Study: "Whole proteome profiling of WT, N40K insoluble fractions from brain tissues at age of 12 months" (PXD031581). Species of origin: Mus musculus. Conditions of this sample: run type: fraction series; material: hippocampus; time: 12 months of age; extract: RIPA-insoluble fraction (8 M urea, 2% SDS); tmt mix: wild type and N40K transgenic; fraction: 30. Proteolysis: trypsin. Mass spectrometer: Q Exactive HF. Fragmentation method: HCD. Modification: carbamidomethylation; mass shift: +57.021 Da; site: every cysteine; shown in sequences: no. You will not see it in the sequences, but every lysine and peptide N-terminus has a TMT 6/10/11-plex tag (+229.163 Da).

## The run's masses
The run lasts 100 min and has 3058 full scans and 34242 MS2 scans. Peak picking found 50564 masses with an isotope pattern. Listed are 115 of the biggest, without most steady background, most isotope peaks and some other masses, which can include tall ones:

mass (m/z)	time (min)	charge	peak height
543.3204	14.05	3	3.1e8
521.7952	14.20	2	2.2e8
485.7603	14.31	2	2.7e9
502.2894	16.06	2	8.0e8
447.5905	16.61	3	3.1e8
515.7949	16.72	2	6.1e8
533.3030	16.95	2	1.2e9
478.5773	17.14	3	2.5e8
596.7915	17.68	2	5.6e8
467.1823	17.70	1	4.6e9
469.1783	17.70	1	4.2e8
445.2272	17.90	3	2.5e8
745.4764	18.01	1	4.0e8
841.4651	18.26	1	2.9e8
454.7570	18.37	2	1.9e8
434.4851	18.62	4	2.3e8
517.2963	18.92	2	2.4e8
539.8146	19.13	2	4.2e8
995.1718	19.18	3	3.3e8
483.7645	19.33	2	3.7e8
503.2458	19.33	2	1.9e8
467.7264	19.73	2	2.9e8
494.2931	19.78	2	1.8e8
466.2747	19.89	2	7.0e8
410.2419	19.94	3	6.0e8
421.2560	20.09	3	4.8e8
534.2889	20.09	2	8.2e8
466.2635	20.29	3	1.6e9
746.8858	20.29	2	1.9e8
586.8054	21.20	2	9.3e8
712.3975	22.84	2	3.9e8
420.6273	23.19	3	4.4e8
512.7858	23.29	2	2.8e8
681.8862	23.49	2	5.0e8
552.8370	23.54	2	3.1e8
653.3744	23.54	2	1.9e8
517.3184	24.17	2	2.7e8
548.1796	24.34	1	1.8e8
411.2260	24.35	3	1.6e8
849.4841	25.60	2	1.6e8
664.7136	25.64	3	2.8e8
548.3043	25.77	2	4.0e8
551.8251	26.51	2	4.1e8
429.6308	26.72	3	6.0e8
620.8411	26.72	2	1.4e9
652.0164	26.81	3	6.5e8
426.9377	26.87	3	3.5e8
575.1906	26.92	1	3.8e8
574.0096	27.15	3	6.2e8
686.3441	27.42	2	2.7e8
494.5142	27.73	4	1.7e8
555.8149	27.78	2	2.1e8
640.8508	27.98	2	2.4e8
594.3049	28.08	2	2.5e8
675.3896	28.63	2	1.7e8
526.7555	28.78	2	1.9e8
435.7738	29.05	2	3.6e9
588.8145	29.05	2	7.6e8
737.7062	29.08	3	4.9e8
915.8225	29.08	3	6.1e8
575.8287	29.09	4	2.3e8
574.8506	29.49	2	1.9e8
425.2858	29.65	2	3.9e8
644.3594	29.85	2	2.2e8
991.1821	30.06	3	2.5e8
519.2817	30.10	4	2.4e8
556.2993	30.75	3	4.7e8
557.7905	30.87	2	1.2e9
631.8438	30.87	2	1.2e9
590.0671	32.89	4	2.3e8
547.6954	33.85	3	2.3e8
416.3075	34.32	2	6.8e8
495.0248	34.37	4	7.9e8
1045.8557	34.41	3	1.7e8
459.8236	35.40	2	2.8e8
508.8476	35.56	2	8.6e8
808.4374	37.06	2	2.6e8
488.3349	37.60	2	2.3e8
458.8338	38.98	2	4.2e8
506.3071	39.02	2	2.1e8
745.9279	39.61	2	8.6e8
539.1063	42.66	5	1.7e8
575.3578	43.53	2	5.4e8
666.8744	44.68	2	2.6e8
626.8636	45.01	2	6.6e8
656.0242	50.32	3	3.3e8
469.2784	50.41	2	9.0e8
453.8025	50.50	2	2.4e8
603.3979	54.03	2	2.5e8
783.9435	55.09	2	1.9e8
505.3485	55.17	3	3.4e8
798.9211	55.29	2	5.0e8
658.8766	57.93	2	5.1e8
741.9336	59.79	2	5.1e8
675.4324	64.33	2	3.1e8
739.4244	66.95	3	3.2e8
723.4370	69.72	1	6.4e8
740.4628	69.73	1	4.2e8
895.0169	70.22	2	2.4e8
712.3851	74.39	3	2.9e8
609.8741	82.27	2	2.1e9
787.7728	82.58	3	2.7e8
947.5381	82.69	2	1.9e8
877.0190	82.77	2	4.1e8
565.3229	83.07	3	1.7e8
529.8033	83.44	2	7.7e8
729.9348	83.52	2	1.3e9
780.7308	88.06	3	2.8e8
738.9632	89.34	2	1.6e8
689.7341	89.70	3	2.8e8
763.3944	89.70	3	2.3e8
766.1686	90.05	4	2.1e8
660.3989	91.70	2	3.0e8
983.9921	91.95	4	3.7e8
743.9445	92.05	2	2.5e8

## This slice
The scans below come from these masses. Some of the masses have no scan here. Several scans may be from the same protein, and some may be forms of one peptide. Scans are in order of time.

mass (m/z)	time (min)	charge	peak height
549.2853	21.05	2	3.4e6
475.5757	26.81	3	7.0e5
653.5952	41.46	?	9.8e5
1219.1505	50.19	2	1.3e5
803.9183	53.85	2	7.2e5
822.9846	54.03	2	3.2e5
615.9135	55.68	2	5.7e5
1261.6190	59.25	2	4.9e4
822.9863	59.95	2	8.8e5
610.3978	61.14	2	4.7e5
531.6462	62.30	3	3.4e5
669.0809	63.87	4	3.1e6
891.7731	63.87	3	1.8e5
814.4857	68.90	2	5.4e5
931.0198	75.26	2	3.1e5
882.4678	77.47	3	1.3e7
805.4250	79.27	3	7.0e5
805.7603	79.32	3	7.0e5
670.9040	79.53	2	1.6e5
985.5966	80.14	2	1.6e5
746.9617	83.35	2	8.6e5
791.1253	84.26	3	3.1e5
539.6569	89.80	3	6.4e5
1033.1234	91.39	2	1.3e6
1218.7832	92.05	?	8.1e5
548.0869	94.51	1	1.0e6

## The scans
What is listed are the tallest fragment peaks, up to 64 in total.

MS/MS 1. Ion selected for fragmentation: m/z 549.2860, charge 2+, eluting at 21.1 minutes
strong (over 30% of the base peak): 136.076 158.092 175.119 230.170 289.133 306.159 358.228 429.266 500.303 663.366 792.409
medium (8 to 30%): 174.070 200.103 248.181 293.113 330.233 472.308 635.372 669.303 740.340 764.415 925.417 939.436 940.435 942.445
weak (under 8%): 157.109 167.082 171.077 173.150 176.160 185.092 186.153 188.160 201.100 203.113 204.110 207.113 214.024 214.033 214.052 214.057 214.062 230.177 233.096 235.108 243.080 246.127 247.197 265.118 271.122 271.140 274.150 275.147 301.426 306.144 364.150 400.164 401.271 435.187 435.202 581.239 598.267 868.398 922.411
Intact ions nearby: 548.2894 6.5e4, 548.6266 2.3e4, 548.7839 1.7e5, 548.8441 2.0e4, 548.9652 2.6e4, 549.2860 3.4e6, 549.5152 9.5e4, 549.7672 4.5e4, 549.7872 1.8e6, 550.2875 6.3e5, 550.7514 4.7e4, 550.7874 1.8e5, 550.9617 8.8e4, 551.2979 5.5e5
Identified fragments: 175.119 (y1), 306.159 (y2), 435.202 (y3), 598.267 (y4), 669.303 (y5), 740.340 (y6), 358.228 (b1), 429.266 (b2), 500.303 (b3), 663.366 (b4), 792.409 (b5), 157.109 (y1-H2O), 158.092 (y1-NH3), 289.133 (y2-NH3), 581.239 (y4-NH3), 330.233 (a1), 401.271 (a2), 472.308 (a3), 635.372 (a4), 764.415 (a5), 207.113 (int. AY-CO), 235.108 (int. AY), 265.118 (int. YE-CO), 293.113 (int. YE), 306.144 (int. AAY), 364.150 (int. AYE), 435.187 (int. AAYE), 136.076 (imm. Y), 230.170 (whole tag)
Sequence: QAAYEMR
Est. probability: 0.99
Runners-up: n/a

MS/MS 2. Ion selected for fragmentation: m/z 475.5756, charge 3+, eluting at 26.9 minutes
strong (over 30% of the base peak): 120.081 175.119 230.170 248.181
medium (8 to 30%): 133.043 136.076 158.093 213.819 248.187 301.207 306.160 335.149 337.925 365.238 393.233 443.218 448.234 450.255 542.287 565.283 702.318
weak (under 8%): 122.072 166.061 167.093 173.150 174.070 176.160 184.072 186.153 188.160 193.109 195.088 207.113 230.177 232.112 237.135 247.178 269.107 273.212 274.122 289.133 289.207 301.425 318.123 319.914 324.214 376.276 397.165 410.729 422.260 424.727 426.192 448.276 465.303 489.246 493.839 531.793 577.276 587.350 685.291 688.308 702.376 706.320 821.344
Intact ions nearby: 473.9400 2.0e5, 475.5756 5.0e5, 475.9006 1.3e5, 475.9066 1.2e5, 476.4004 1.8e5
Identified fragments: 175.119 (y1), 335.149 (y2), 448.234 (y3), 577.276 (y4), 706.320 (y5), 821.344 (y6), 301.207 (b1), 448.276 (b2), 424.727 (b5^2), 489.246 (b6^2), 158.093 (y1-NH3), 318.123 (y2-NH3), 688.308 (y5-H2O), 587.350 (b3-NH3), 702.376 (b4-NH3), 273.212 (a1), 120.081 (imm. F), 133.043 (imm. C(cam)), 230.170 (whole tag)
Sequence: AFRDEELCR
Est. probability: 0.99
Runners-up: n/a

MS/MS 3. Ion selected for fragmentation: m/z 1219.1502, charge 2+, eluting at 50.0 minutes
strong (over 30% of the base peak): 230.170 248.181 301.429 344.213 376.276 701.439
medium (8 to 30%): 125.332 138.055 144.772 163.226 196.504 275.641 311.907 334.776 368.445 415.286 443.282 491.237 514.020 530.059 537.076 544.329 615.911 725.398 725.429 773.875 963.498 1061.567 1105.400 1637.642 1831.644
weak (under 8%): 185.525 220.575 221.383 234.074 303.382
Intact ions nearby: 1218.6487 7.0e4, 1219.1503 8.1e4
Identified fragments: 376.276 (y1), 701.439 (y4), 344.213 (b1), 443.282 (b2), 544.329 (b3), 1061.567 (b8), 415.286 (a2), 230.170 (whole tag)
Sequence: NVTSTTEVSVQSGSEPLDK via the M+1 peak
Est. probability: 0.90
Runners-up: n/a

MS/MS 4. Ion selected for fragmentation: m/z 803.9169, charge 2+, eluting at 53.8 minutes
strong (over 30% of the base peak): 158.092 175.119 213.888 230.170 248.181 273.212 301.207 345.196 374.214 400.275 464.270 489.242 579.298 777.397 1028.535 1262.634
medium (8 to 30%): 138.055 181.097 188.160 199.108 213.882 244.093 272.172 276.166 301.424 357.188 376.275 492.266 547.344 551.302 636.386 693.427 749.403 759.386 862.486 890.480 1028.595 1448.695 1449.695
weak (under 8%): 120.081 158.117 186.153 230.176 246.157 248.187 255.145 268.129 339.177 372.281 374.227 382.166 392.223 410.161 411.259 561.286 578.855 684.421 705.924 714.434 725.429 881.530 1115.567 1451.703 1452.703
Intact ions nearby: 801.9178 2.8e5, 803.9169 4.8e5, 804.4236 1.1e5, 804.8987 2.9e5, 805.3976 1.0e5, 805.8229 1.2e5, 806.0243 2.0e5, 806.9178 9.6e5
Identified fragments: 175.119 (y1), 246.157 (y2), 374.214 (y3), 489.242 (y4), 1028.535 (y9), 1115.567 (y10), 1262.634 (y11), 345.196 (b1), 492.266 (b2), 579.298 (b3), 777.397 (b5), 890.480 (b6), 158.092 (y1-NH3), 357.188 (y3-NH3), 561.286 (b3-H2O), 759.386 (b5-H2O), 464.270 (a2), 551.302 (a3), 749.403 (a5), 862.486 (a6), 181.097 (int. PT-H2O), 199.108 (int. PT), 244.093 (int. DQ), 411.259 (int. PTIV), 120.081 (imm. F), 230.170 (whole tag)
Sequence: DFSPTIVEDQAR
Est. probability: 0.99
Runners-up: n/a

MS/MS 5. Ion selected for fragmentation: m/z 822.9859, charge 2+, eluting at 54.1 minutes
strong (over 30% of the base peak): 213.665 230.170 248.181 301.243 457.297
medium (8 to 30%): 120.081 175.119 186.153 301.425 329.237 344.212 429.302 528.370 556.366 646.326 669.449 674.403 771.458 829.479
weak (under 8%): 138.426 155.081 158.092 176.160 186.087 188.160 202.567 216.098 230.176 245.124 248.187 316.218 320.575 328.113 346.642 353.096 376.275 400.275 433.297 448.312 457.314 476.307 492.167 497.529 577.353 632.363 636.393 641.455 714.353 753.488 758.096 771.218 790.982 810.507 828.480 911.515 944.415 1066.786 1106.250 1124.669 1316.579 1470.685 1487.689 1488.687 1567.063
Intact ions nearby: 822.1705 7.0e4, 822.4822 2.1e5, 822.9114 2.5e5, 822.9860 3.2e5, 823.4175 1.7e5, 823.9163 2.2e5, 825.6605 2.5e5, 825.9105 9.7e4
Identified fragments: 376.275 (y1), 433.297 (y2), 577.353 (y4), 674.403 (y5), 771.458 (y6), 828.480 (y7), 344.212 (b1), 457.297 (b2), 556.366 (b3), 669.449 (b4), 911.515 (y8-CH4SO), 316.218 (a1), 429.302 (a2), 528.370 (a3), 641.455 (a4), 230.170 (whole tag), 829.479 (y7 isotope)
Sequence: NIVLM[+15.9949]GPPGSGK via the M+1 peak
Est. probability: 0.99
Runners-up: n/a

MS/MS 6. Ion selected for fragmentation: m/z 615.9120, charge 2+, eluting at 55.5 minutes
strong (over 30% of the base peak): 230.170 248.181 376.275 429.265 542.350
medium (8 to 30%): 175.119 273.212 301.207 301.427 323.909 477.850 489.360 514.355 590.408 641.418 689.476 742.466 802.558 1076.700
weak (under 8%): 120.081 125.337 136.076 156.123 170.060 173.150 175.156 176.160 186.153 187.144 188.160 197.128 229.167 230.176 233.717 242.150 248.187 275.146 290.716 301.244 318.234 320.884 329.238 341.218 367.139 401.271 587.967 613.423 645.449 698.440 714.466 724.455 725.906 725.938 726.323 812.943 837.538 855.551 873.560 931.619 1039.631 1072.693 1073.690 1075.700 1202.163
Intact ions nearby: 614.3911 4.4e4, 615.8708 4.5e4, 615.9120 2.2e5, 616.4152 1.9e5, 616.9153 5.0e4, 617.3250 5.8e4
Identified fragments: 376.275 (y1), 489.360 (y2), 590.408 (y3), 689.476 (y4), 802.558 (y5), 301.207 (b1), 429.265 (b2), 542.350 (b3), 641.418 (b4), 742.466 (b5), 855.551 (b6), 724.455 (b5-H2O), 837.538 (b6-H2O), 273.212 (a1), 401.271 (a2), 514.355 (a3), 613.423 (a4), 242.150 (int. QL), 341.218 (int. QLV), 230.170 (whole tag)
Sequence: AQLVTLK
Est. probability: 0.99
Runners-up: n/a

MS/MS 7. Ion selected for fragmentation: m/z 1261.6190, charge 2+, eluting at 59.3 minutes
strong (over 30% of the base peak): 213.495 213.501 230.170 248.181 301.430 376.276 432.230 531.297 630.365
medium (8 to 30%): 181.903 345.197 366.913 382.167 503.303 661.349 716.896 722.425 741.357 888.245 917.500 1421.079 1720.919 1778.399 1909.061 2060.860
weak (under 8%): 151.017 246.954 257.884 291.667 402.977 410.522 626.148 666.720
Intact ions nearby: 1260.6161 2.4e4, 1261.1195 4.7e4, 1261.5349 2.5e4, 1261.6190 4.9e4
Identified fragments: 376.276 (y1), 722.425 (y5), 345.197 (b1), 432.230 (b2), 531.297 (b3), 630.365 (b4), 503.303 (a3), 230.170 (whole tag)
Sequence: DSVVWEYTDNSTGDTSSAK via the M+2 peak
Est. probability: 0.90
Runners-up: n/a

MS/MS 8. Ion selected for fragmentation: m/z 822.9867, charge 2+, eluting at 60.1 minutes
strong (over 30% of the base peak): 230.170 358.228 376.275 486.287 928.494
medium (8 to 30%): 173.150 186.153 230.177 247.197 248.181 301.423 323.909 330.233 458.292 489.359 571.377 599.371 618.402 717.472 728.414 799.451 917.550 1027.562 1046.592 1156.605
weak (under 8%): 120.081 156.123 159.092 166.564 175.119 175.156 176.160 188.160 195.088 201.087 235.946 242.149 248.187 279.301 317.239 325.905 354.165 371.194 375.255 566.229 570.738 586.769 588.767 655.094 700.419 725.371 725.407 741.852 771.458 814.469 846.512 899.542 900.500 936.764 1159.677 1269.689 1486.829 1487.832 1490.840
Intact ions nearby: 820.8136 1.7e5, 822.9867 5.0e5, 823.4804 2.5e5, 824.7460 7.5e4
Identified fragments: 376.275 (y1), 489.359 (y2), 618.402 (y3), 717.472 (y4), 846.512 (y5), 917.550 (y6), 1046.592 (y7), 1159.677 (y8), 358.228 (b1), 486.287 (b2), 599.371 (b3), 728.414 (b4), 799.451 (b5), 928.494 (b6), 1027.562 (b7), 1156.605 (b8), 1269.689 (b9), 899.542 (y6-H2O), 330.233 (a1), 458.292 (a2), 571.377 (a3), 700.419 (a4), 771.458 (a5), 900.500 (a6), 814.469 (precursor-NH3^2), 201.087 (int. EA), 242.149 (int. QL), 371.194 (int. QLE), 230.170 (whole tag)
Sequence: QQLEAEVELK
Est. probability: 0.99
Runners-up: n/a

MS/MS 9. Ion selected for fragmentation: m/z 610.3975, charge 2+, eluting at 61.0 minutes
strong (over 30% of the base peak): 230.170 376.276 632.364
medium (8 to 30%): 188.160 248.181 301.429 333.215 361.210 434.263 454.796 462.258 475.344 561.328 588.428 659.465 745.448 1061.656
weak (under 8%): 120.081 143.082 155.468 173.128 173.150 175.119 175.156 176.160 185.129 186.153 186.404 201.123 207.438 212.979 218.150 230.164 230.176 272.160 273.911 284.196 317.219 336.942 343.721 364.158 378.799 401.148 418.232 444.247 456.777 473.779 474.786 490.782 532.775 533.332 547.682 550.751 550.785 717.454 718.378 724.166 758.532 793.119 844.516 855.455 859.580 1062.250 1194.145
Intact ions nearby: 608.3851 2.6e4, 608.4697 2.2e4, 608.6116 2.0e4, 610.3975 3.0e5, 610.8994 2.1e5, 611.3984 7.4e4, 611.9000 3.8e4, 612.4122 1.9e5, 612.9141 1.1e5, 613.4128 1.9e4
Identified fragments: 376.276 (y1), 475.344 (y2), 588.428 (y3), 659.465 (y4), 758.532 (y5), 859.580 (y6), 361.210 (b1), 462.258 (b2), 561.328 (b3), 632.364 (b4), 745.448 (b5), 844.516 (b6), 444.247 (b2-H2O), 333.215 (a1), 434.263 (a2), 533.332 (a3), 717.454 (a5), 173.128 (int. TV-CO), 185.129 (int. AI), 201.123 (int. TV), 272.160 (int. TVA), 284.196 (int. VAI), 230.170 (whole tag)
Sequence: MTVAIVK
Est. probability: 0.99
Runners-up: n/a

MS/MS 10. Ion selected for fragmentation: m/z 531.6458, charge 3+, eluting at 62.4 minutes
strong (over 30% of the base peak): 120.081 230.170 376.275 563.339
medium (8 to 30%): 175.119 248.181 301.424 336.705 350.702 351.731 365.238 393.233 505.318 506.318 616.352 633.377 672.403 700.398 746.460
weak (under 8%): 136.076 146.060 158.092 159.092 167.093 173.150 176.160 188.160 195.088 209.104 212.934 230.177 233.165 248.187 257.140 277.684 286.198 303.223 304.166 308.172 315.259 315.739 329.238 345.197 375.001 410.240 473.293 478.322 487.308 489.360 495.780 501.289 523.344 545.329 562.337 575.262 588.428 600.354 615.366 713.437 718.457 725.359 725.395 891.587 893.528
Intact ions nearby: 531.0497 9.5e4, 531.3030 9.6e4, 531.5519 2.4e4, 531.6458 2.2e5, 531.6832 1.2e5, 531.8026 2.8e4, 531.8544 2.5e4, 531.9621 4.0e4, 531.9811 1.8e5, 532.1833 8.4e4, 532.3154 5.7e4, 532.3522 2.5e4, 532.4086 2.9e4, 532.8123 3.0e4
Identified fragments: 376.275 (y1), 505.318 (y2), 633.377 (y3), 746.460 (y4), 893.528 (y5), 393.233 (b1), 506.318 (b2), 563.339 (b3), 700.398 (b4), 350.702 (b4^2), 487.308 (y2-H2O), 615.366 (y3-H2O), 616.352 (y3-NH3), 545.329 (b3-H2O), 365.238 (a1), 478.322 (a2), 672.403 (a4), 167.093 (int. GH-CO), 195.088 (int. GH), 308.172 (int. LGH), 120.081 (imm. F), 136.076 (imm. Y), 230.170 (whole tag)
Sequence: YLGHFLQEK
Est. probability: 0.99
Runners-up: n/a

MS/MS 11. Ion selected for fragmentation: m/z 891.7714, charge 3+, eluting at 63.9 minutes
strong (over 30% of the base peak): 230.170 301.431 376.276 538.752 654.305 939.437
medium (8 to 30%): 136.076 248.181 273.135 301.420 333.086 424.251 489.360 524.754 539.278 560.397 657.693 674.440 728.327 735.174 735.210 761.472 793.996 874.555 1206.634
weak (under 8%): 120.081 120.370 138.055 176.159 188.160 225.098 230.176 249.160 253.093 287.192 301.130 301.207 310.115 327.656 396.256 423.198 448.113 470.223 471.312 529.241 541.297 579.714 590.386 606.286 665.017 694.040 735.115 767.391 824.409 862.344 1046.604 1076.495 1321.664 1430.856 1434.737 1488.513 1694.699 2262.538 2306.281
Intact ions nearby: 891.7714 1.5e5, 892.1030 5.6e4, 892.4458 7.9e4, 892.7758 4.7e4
Identified fragments: 376.276 (y1), 489.360 (y2), 560.397 (y3), 674.440 (y4), 761.472 (y5), 874.555 (y6), 1046.604 (y8), 1206.634 (y9), 1321.664 (y10), 1434.737 (y11), 287.192 (b1), 424.251 (b2), 539.278 (b3), 654.305 (b4), 327.656 (b4^2), 767.391 (b5), 824.409 (b6), 939.437 (b7), 470.223 (b7^2), 1076.495 (b8), 538.752 (b8^2), 396.256 (a2), 225.098 (int. HD-CO), 253.093 (int. HD), 273.135 (int. HY-CO), 301.130 (int. HY), 310.115 (int. GDH), 333.086 (int. DCG), 423.198 (int. LGDH), 448.113 (int. DCGD), 529.241 (int. DHYL), 136.076 (imm. Y), 230.170 (whole tag)
Sequence: GHDDLGDHYLDCGDLSNALK
Est. probability: 0.99
Runners-up: n/a

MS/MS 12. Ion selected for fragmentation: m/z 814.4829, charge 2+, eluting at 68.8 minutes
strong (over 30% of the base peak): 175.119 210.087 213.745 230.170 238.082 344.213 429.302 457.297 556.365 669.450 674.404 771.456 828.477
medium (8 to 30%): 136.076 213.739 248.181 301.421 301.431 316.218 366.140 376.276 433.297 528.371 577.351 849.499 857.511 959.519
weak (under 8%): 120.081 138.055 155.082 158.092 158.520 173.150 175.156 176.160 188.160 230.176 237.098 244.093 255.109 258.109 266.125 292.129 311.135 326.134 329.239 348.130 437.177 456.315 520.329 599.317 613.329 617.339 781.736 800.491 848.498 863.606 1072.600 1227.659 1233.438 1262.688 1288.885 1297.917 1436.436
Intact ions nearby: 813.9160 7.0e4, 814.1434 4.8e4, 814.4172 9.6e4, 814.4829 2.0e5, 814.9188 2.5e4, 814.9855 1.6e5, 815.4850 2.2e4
Identified fragments: 376.276 (y1), 433.297 (y2), 520.329 (y3), 577.351 (y4), 674.404 (y5), 771.456 (y6), 828.477 (y7), 959.519 (y8), 1072.600 (y9), 344.213 (b1), 457.297 (b2), 556.365 (b3), 669.450 (b4), 800.491 (b5), 857.511 (b6), 316.218 (a1), 429.302 (a2), 528.371 (a3), 155.082 (int. GP), 230.170 (whole tag)
Sequence: NIVLMGPPGSGK
Est. probability: 0.99
Runners-up: n/a

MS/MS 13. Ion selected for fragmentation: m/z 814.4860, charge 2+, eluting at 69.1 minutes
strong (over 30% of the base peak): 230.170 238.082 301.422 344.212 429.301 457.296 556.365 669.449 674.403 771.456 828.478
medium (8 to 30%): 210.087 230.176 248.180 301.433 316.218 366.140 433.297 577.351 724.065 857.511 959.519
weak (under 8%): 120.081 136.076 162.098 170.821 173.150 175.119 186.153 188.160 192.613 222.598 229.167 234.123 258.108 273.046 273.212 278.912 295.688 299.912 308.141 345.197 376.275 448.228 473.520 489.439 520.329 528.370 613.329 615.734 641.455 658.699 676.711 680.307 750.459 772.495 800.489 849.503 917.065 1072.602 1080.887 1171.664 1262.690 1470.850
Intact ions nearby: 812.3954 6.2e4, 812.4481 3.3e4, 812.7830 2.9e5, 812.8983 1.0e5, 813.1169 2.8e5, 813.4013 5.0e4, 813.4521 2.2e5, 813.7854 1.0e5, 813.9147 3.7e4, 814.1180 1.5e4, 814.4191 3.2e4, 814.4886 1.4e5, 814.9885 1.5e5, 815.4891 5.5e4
The same precursor as scan 12 and at about the same time. Recurring here: scan 12's y2, y3, y4, y5, y6, y7, y8 and y9.
Identified fragments: 376.275 (y1), 433.297 (y2), 520.329 (y3), 577.351 (y4), 674.403 (y5), 771.456 (y6), 828.478 (y7), 959.519 (y8), 1072.602 (y9), 1171.664 (y10), 344.212 (b1), 457.296 (b2), 556.365 (b3), 669.449 (b4), 800.489 (b5), 857.511 (b6), 316.218 (a1), 429.301 (a2), 528.370 (a3), 641.455 (a4), 772.495 (a5), 230.170 (whole tag)
Sequence: NIVLMGPPGSGK
Est. probability: 0.99
Runners-up: n/a

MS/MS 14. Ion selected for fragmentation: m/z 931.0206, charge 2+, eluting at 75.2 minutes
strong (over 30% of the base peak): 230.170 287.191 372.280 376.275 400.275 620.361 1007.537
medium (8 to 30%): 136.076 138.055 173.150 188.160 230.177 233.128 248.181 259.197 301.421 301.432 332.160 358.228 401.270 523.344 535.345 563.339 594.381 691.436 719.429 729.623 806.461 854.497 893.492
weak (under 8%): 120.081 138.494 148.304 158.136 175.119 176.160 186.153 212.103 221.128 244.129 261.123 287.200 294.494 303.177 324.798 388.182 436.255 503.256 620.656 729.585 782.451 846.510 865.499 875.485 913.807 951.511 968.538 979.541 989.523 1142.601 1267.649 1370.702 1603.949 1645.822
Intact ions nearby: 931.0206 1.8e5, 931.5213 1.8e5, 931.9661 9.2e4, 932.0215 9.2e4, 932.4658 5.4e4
Identified fragments: 376.275 (y1), 523.344 (y2), 594.381 (y3), 854.497 (y5), 968.538 (y6), 1142.601 (y8), 287.191 (b1), 400.275 (b2), 563.339 (b3), 620.361 (b4), 719.429 (b5), 806.461 (b6), 893.492 (b7), 1007.537 (b8), 1267.649 (b10), 951.511 (y6-NH3), 875.485 (b7-H2O), 989.523 (b8-H2O), 259.197 (a1), 372.280 (a2), 535.345 (a3), 691.436 (a5), 865.499 (a7), 979.541 (a8), 212.103 (int. NP), 233.128 (int. PY-CO), 244.129 (int. GVS), 261.123 (int. PY), 332.160 (int. PYA), 388.182 (int. VSSN), 120.081 (imm. F), 136.076 (imm. Y), 230.170 (whole tag)
Sequence: GLYGVSSNPYAFK
Est. probability: 0.99
Runners-up: n/a

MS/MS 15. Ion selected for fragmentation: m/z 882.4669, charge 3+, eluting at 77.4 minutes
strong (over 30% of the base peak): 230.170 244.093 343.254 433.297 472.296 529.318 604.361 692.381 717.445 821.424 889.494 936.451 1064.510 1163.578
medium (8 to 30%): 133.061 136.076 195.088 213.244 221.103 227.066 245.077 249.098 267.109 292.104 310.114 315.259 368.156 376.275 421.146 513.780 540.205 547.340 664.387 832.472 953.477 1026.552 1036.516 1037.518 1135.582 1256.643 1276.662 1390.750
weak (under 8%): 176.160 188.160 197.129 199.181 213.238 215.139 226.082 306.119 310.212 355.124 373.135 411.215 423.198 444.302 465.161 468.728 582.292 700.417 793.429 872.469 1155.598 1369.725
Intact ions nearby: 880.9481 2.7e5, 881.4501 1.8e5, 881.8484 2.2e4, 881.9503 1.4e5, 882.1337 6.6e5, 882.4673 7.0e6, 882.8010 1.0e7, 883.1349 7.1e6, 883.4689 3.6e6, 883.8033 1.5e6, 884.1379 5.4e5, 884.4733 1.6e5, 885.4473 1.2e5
Identified fragments: 376.275 (y1), 433.297 (y2), 547.340 (y3), 604.361 (y4), 717.445 (y5), 832.472 (y6), 889.494 (y7), 1026.552 (y8), 513.780 (y8^2), 1155.598 (y9), 1256.643 (y10), 1369.725 (y11), 343.254 (b1), 472.296 (b2), 529.318 (b3), 692.381 (b4), 821.424 (b5), 936.451 (b6), 1064.510 (b7), 1163.578 (b8), 1276.662 (b9), 700.417 (y5-NH3), 872.469 (y7-NH3), 315.259 (a1), 444.302 (a2), 664.387 (a4), 793.429 (a5), 1036.516 (a7), 1135.582 (a8), 195.088 (int. HG), 197.129 (int. IT-H2O), 215.139 (int. IT), 227.066 (int. ED-H2O), 244.093 (int. DQ), 245.077 (int. ED), 249.098 (int. EH-H2O), 267.109 (int. EH), 310.114 (int. HGD), 355.124 (int. EDQ-H2O), 368.156 (int. TEH), 373.135 (int. EDQ), 423.198 (int. HGDL), 465.161 (int. GYED), 136.076 (imm. Y), 230.170 (whole tag), 1037.518 (a7 isotope)
Sequence: IEGYEDQVLITEHGDLGNGK
Est. probability: 0.99
Runners-up: n/a

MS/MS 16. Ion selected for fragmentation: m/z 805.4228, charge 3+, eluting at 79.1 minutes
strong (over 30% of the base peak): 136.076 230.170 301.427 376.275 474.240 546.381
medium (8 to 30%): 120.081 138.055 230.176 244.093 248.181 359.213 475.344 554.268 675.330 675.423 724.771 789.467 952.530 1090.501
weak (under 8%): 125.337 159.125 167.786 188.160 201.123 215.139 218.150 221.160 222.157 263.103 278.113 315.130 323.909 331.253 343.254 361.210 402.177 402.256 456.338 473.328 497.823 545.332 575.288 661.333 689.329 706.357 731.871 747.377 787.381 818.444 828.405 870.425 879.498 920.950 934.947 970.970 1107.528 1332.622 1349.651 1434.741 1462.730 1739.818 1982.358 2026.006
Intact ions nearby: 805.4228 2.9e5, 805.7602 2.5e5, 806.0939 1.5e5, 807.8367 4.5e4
Identified fragments: 376.275 (y1), 475.344 (y2), 546.381 (y3), 675.423 (y4), 789.467 (y5), 952.530 (y6), 359.213 (b1), 474.240 (b2), 575.288 (b3), 689.329 (b4), 1107.528 (b7), 554.268 (b7^2), 1349.651 (b9), 675.330 (b9^2), 1462.730 (b10), 731.871 (b10^2), 870.425 (b12^2), 934.947 (b13^2), 828.405 (b5-NH3), 1090.501 (b7-NH3), 1332.622 (b9-NH3), 661.333 (a4), 1434.741 (a10), 244.093 (int. NE), 263.103 (int. FD), 278.113 (int. YN), 315.130 (int. NEA), 120.081 (imm. F), 136.076 (imm. Y), 230.170 (whole tag)
Sequence: EDTNRFDLELYNEAVK
Est. probability: 0.99
Runners-up: n/a

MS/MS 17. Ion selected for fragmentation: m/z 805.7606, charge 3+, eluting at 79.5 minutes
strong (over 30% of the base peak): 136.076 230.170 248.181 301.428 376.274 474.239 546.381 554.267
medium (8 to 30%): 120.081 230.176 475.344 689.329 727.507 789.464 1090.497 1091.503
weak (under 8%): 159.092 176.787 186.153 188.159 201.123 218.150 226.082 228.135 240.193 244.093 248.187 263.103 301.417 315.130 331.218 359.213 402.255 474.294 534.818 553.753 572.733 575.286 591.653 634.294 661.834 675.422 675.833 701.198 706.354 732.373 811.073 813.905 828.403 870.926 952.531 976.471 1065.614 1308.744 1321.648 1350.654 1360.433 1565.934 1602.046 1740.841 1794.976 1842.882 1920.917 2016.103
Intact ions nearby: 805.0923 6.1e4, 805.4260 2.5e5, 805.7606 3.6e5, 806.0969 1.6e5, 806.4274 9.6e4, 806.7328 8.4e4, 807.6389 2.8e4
Identified fragments: 376.274 (y1), 475.344 (y2), 546.381 (y3), 675.422 (y4), 789.464 (y5), 952.531 (y6), 1065.614 (y7), 359.213 (b1), 474.239 (b2), 575.286 (b3), 689.329 (b4), 554.267 (b7^2), 828.403 (b5-NH3), 1090.497 (b7-NH3), 331.218 (a1), 226.082 (int. NE-H2O), 244.093 (int. NE), 263.103 (int. FD), 315.130 (int. NEA), 120.081 (imm. F), 136.076 (imm. Y), 230.170 (whole tag), 1091.503 (b7-NH3 isotope)
Sequence: EDTNRFDLELYNEAVK via the M+1 peak
Est. probability: 0.50
Runners-up: EDTN[+0.9840]RFDLELYNEAVK (confidence 0.10)

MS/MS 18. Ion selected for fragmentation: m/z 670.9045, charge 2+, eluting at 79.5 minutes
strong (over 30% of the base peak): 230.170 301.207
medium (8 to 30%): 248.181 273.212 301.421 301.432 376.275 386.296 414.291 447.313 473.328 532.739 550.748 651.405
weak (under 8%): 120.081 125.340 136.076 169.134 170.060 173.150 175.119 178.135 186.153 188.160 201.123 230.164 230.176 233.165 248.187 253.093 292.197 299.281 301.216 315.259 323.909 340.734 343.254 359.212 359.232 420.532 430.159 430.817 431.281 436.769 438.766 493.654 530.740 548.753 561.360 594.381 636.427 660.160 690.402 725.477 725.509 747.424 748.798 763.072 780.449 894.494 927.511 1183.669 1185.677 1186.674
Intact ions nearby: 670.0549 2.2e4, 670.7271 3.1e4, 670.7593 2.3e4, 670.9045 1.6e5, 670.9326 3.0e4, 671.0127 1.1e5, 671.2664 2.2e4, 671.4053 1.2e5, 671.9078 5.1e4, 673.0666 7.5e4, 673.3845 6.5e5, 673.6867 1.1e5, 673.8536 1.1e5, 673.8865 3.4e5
Identified fragments: 376.275 (y1), 447.313 (y2), 594.381 (y3), 651.405 (y4), 780.449 (y5), 927.511 (y6), 301.207 (b1), 414.291 (b2), 561.360 (b3), 690.402 (b4), 747.424 (b5), 894.494 (b6), 273.212 (a1), 386.296 (a2), 120.081 (imm. F), 230.170 (whole tag)
Sequence: AIFEGFAK
Est. probability: 0.99
Runners-up: n/a

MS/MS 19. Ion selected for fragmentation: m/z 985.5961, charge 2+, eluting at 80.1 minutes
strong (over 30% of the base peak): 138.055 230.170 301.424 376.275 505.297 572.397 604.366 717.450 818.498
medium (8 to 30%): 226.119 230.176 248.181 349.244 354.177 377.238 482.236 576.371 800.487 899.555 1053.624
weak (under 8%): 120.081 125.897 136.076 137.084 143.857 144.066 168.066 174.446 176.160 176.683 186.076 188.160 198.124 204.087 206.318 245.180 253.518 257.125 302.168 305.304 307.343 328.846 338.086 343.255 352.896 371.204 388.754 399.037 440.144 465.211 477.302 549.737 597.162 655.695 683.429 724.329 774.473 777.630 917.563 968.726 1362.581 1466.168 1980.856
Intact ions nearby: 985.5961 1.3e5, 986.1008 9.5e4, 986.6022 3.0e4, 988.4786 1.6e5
Identified fragments: 376.275 (y1), 572.397 (y3), 1053.624 (y7), 377.238 (b1), 505.297 (b2), 604.366 (b3), 717.450 (b4), 818.498 (b5), 917.563 (b6), 683.429 (y4-NH3), 800.487 (b5-H2O), 899.555 (b6-H2O), 349.244 (a1), 477.302 (a2), 576.371 (a3), 198.124 (int. PQ-CO), 226.119 (int. PQ), 257.125 (int. QQ), 354.177 (int. PQQ), 482.236 (int. PQQQ), 120.081 (imm. F), 230.170 (whole tag)
Sequence: FQVITVPQQQPVK
Est. probability: 0.99
Runners-up: n/a

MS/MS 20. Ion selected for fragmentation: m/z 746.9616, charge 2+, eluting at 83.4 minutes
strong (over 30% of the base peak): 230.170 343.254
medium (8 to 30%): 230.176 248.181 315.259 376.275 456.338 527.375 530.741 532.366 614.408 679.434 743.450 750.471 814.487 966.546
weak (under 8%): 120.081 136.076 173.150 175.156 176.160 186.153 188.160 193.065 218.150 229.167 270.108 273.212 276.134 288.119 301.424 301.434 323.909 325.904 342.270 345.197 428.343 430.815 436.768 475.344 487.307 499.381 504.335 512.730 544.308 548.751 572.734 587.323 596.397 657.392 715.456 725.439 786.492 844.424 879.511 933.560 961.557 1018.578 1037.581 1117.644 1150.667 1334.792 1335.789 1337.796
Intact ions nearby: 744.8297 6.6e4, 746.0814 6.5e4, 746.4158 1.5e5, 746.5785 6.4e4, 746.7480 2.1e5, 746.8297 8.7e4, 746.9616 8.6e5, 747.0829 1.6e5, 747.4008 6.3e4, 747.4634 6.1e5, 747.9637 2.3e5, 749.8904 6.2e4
Identified fragments: 376.275 (y1), 475.344 (y2), 532.366 (y3), 679.434 (y4), 750.471 (y5), 879.511 (y6), 966.546 (y7), 1037.581 (y8), 1150.667 (y9), 343.254 (b1), 456.338 (b2), 527.375 (b3), 614.408 (b4), 743.450 (b5), 814.487 (b6), 961.557 (b7), 1018.578 (b8), 1117.644 (b9), 596.397 (b4-H2O), 725.439 (b5-H2O), 315.259 (a1), 428.343 (a2), 499.381 (a3), 715.456 (a5), 786.492 (a6), 933.560 (a7), 270.108 (int. ASE-H2O), 276.134 (int. AFG), 288.119 (int. ASE), 120.081 (imm. F), 230.170 (whole tag)
Sequence: LLASEAFGVK
Est. probability: 0.99
Runners-up: n/a

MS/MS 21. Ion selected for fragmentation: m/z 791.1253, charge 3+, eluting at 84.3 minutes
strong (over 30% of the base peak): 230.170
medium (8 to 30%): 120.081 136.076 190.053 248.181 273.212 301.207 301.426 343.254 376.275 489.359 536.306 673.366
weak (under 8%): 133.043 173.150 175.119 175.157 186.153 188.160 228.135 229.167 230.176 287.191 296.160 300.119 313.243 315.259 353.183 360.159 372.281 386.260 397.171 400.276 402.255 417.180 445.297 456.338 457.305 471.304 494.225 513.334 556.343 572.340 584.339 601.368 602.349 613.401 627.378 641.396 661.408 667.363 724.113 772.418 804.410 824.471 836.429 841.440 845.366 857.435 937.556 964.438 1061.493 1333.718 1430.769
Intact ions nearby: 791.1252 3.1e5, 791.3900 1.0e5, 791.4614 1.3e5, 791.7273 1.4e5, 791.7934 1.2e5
Identified fragments: 376.275 (y1), 489.359 (y2), 661.408 (y4), 824.471 (y5), 937.556 (y6), 1333.718 (y10), 667.363 (y10^2), 1430.769 (y11), 301.207 (b1), 584.339 (b3), 471.304 (b4^2), 273.212 (a1), 556.343 (a3), 300.119 (int. PSD), 397.171 (int. PPSD), 494.225 (int. PPPSD), 641.396 (int. PWK), 136.076 (imm. Y), 230.170 (whole tag)
Sequence: APWKPPPSDIYGDLK
Est. probability: 0.99
Runners-up: n/a

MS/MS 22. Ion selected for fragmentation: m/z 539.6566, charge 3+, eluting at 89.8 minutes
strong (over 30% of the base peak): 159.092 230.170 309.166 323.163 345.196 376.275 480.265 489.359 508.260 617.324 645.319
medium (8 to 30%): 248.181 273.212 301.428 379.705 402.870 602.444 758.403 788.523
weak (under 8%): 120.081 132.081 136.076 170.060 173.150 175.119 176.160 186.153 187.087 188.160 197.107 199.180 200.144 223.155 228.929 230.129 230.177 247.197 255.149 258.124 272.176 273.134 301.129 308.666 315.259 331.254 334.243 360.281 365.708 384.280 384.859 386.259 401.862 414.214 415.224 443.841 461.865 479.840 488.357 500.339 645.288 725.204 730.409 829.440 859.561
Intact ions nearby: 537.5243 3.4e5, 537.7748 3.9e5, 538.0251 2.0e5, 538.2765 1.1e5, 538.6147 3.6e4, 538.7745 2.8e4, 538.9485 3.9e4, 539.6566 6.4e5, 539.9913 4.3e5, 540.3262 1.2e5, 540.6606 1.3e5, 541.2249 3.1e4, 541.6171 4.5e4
Identified fragments: 376.275 (y1), 489.359 (y2), 602.444 (y3), 788.523 (y4), 859.561 (y5), 345.196 (b1), 508.260 (b2), 645.319 (b3), 323.163 (b3^2), 758.403 (b4), 379.705 (b4^2), 829.440 (b5), 415.224 (b5^2), 480.265 (a2), 617.324 (a3), 730.409 (a4), 230.129 (int. AW-CO), 258.124 (int. AW), 273.134 (int. YH-CO), 301.129 (int. YH), 414.214 (int. YHL), 136.076 (imm. Y), 159.092 (imm. W), 230.170 (whole tag)
Sequence: DYHLAWLLK
Est. probability: 0.99
Runners-up: n/a

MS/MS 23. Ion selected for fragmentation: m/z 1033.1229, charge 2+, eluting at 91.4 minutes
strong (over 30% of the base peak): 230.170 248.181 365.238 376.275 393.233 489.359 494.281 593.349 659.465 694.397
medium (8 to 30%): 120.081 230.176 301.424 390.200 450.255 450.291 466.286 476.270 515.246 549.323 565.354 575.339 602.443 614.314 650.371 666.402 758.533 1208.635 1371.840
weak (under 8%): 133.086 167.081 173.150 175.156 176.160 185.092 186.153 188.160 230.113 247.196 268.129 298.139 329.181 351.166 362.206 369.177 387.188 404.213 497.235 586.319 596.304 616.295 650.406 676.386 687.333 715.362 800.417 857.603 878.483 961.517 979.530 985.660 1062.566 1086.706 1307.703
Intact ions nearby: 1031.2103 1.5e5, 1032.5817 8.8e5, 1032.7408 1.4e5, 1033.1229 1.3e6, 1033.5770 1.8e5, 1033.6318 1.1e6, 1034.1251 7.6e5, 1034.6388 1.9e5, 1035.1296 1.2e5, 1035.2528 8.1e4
Identified fragments: none made
Sequence: no confident match

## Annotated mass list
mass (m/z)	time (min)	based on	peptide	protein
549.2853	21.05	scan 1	QAAYEMR	Xrn2
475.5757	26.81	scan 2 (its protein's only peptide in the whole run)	AFRDEELCR	Atrnl1 (rests on one peptide)
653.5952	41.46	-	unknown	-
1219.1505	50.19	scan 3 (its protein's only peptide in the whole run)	NVTSTTEVSVQSGSEPLDK via the M+1 peak	Wnk3 (rests on one peptide)
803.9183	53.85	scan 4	DFSPTIVEDQAR	Tut7
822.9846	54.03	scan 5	NIVLM[+15.9949]GPPGSGK via the M+1 peak	Thnsl1
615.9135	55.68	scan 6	AQLVTLK	Tut7
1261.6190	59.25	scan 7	DSVVWEYTDNSTGDTSSAK via the M+2 peak	Tut7
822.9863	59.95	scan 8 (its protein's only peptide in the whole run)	QQLEAEVELK	Camsap1 (rests on one peptide)
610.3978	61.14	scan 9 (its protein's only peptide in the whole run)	MTVAIVK	Map2k7 (rests on one peptide)
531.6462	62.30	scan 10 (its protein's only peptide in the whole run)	YLGHFLQEK	Atg2b (rests on one peptide)
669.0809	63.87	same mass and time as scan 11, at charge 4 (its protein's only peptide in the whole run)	GHDDLGDHYLDCGDLSNALK	Gps1 (rests on one peptide)
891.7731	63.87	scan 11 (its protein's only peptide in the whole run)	GHDDLGDHYLDCGDLSNALK	Gps1 (rests on one peptide)
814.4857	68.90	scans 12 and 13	NIVLMGPPGSGK	Thnsl1
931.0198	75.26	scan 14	GLYGVSSNPYAFK	Tut7
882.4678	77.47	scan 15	IEGYEDQVLITEHGDLGNGK	Capza2
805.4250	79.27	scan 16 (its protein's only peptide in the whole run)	EDTNRFDLELYNEAVK	Rpa3 (rests on one peptide)
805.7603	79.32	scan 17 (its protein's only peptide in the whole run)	EDTNRFDLELYNEAVK via the M+1 peak (only a guess)	Rpa3, if the peptide is right (rests on one peptide)
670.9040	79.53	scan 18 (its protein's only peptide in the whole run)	AIFEGFAK	Cep104 (rests on one peptide)
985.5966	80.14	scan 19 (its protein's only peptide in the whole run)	FQVITVPQQQPVK	Wnk3 (rests on one peptide)
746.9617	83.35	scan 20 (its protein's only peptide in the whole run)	LLASEAFGVK	Whr1 (rests on one peptide)
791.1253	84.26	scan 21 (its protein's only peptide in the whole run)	APWKPPPSDIYGDLK	Ccdc120 (rests on one peptide)
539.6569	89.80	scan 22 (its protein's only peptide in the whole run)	DYHLAWLLK	Fbxo25 (rests on one peptide)
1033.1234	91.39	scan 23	unknown	-
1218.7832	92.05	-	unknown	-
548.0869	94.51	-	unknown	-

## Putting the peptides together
- Scans 3 and 19: 2 peptides of Serine/threonine-protein kinase WNK3 (Wnk3, Q80XP9). These scans cover residues 1306-1318 and 1409-1427 of its 1757 residues.
- Scans 4, 6, 7 and 14: 4 peptides of Terminal uridylyltransferase 7 (Tut7, Q5BLK4). These scans cover residues 68-80, 505-523, 691-697 and 1007-1018 of its 1491 residues.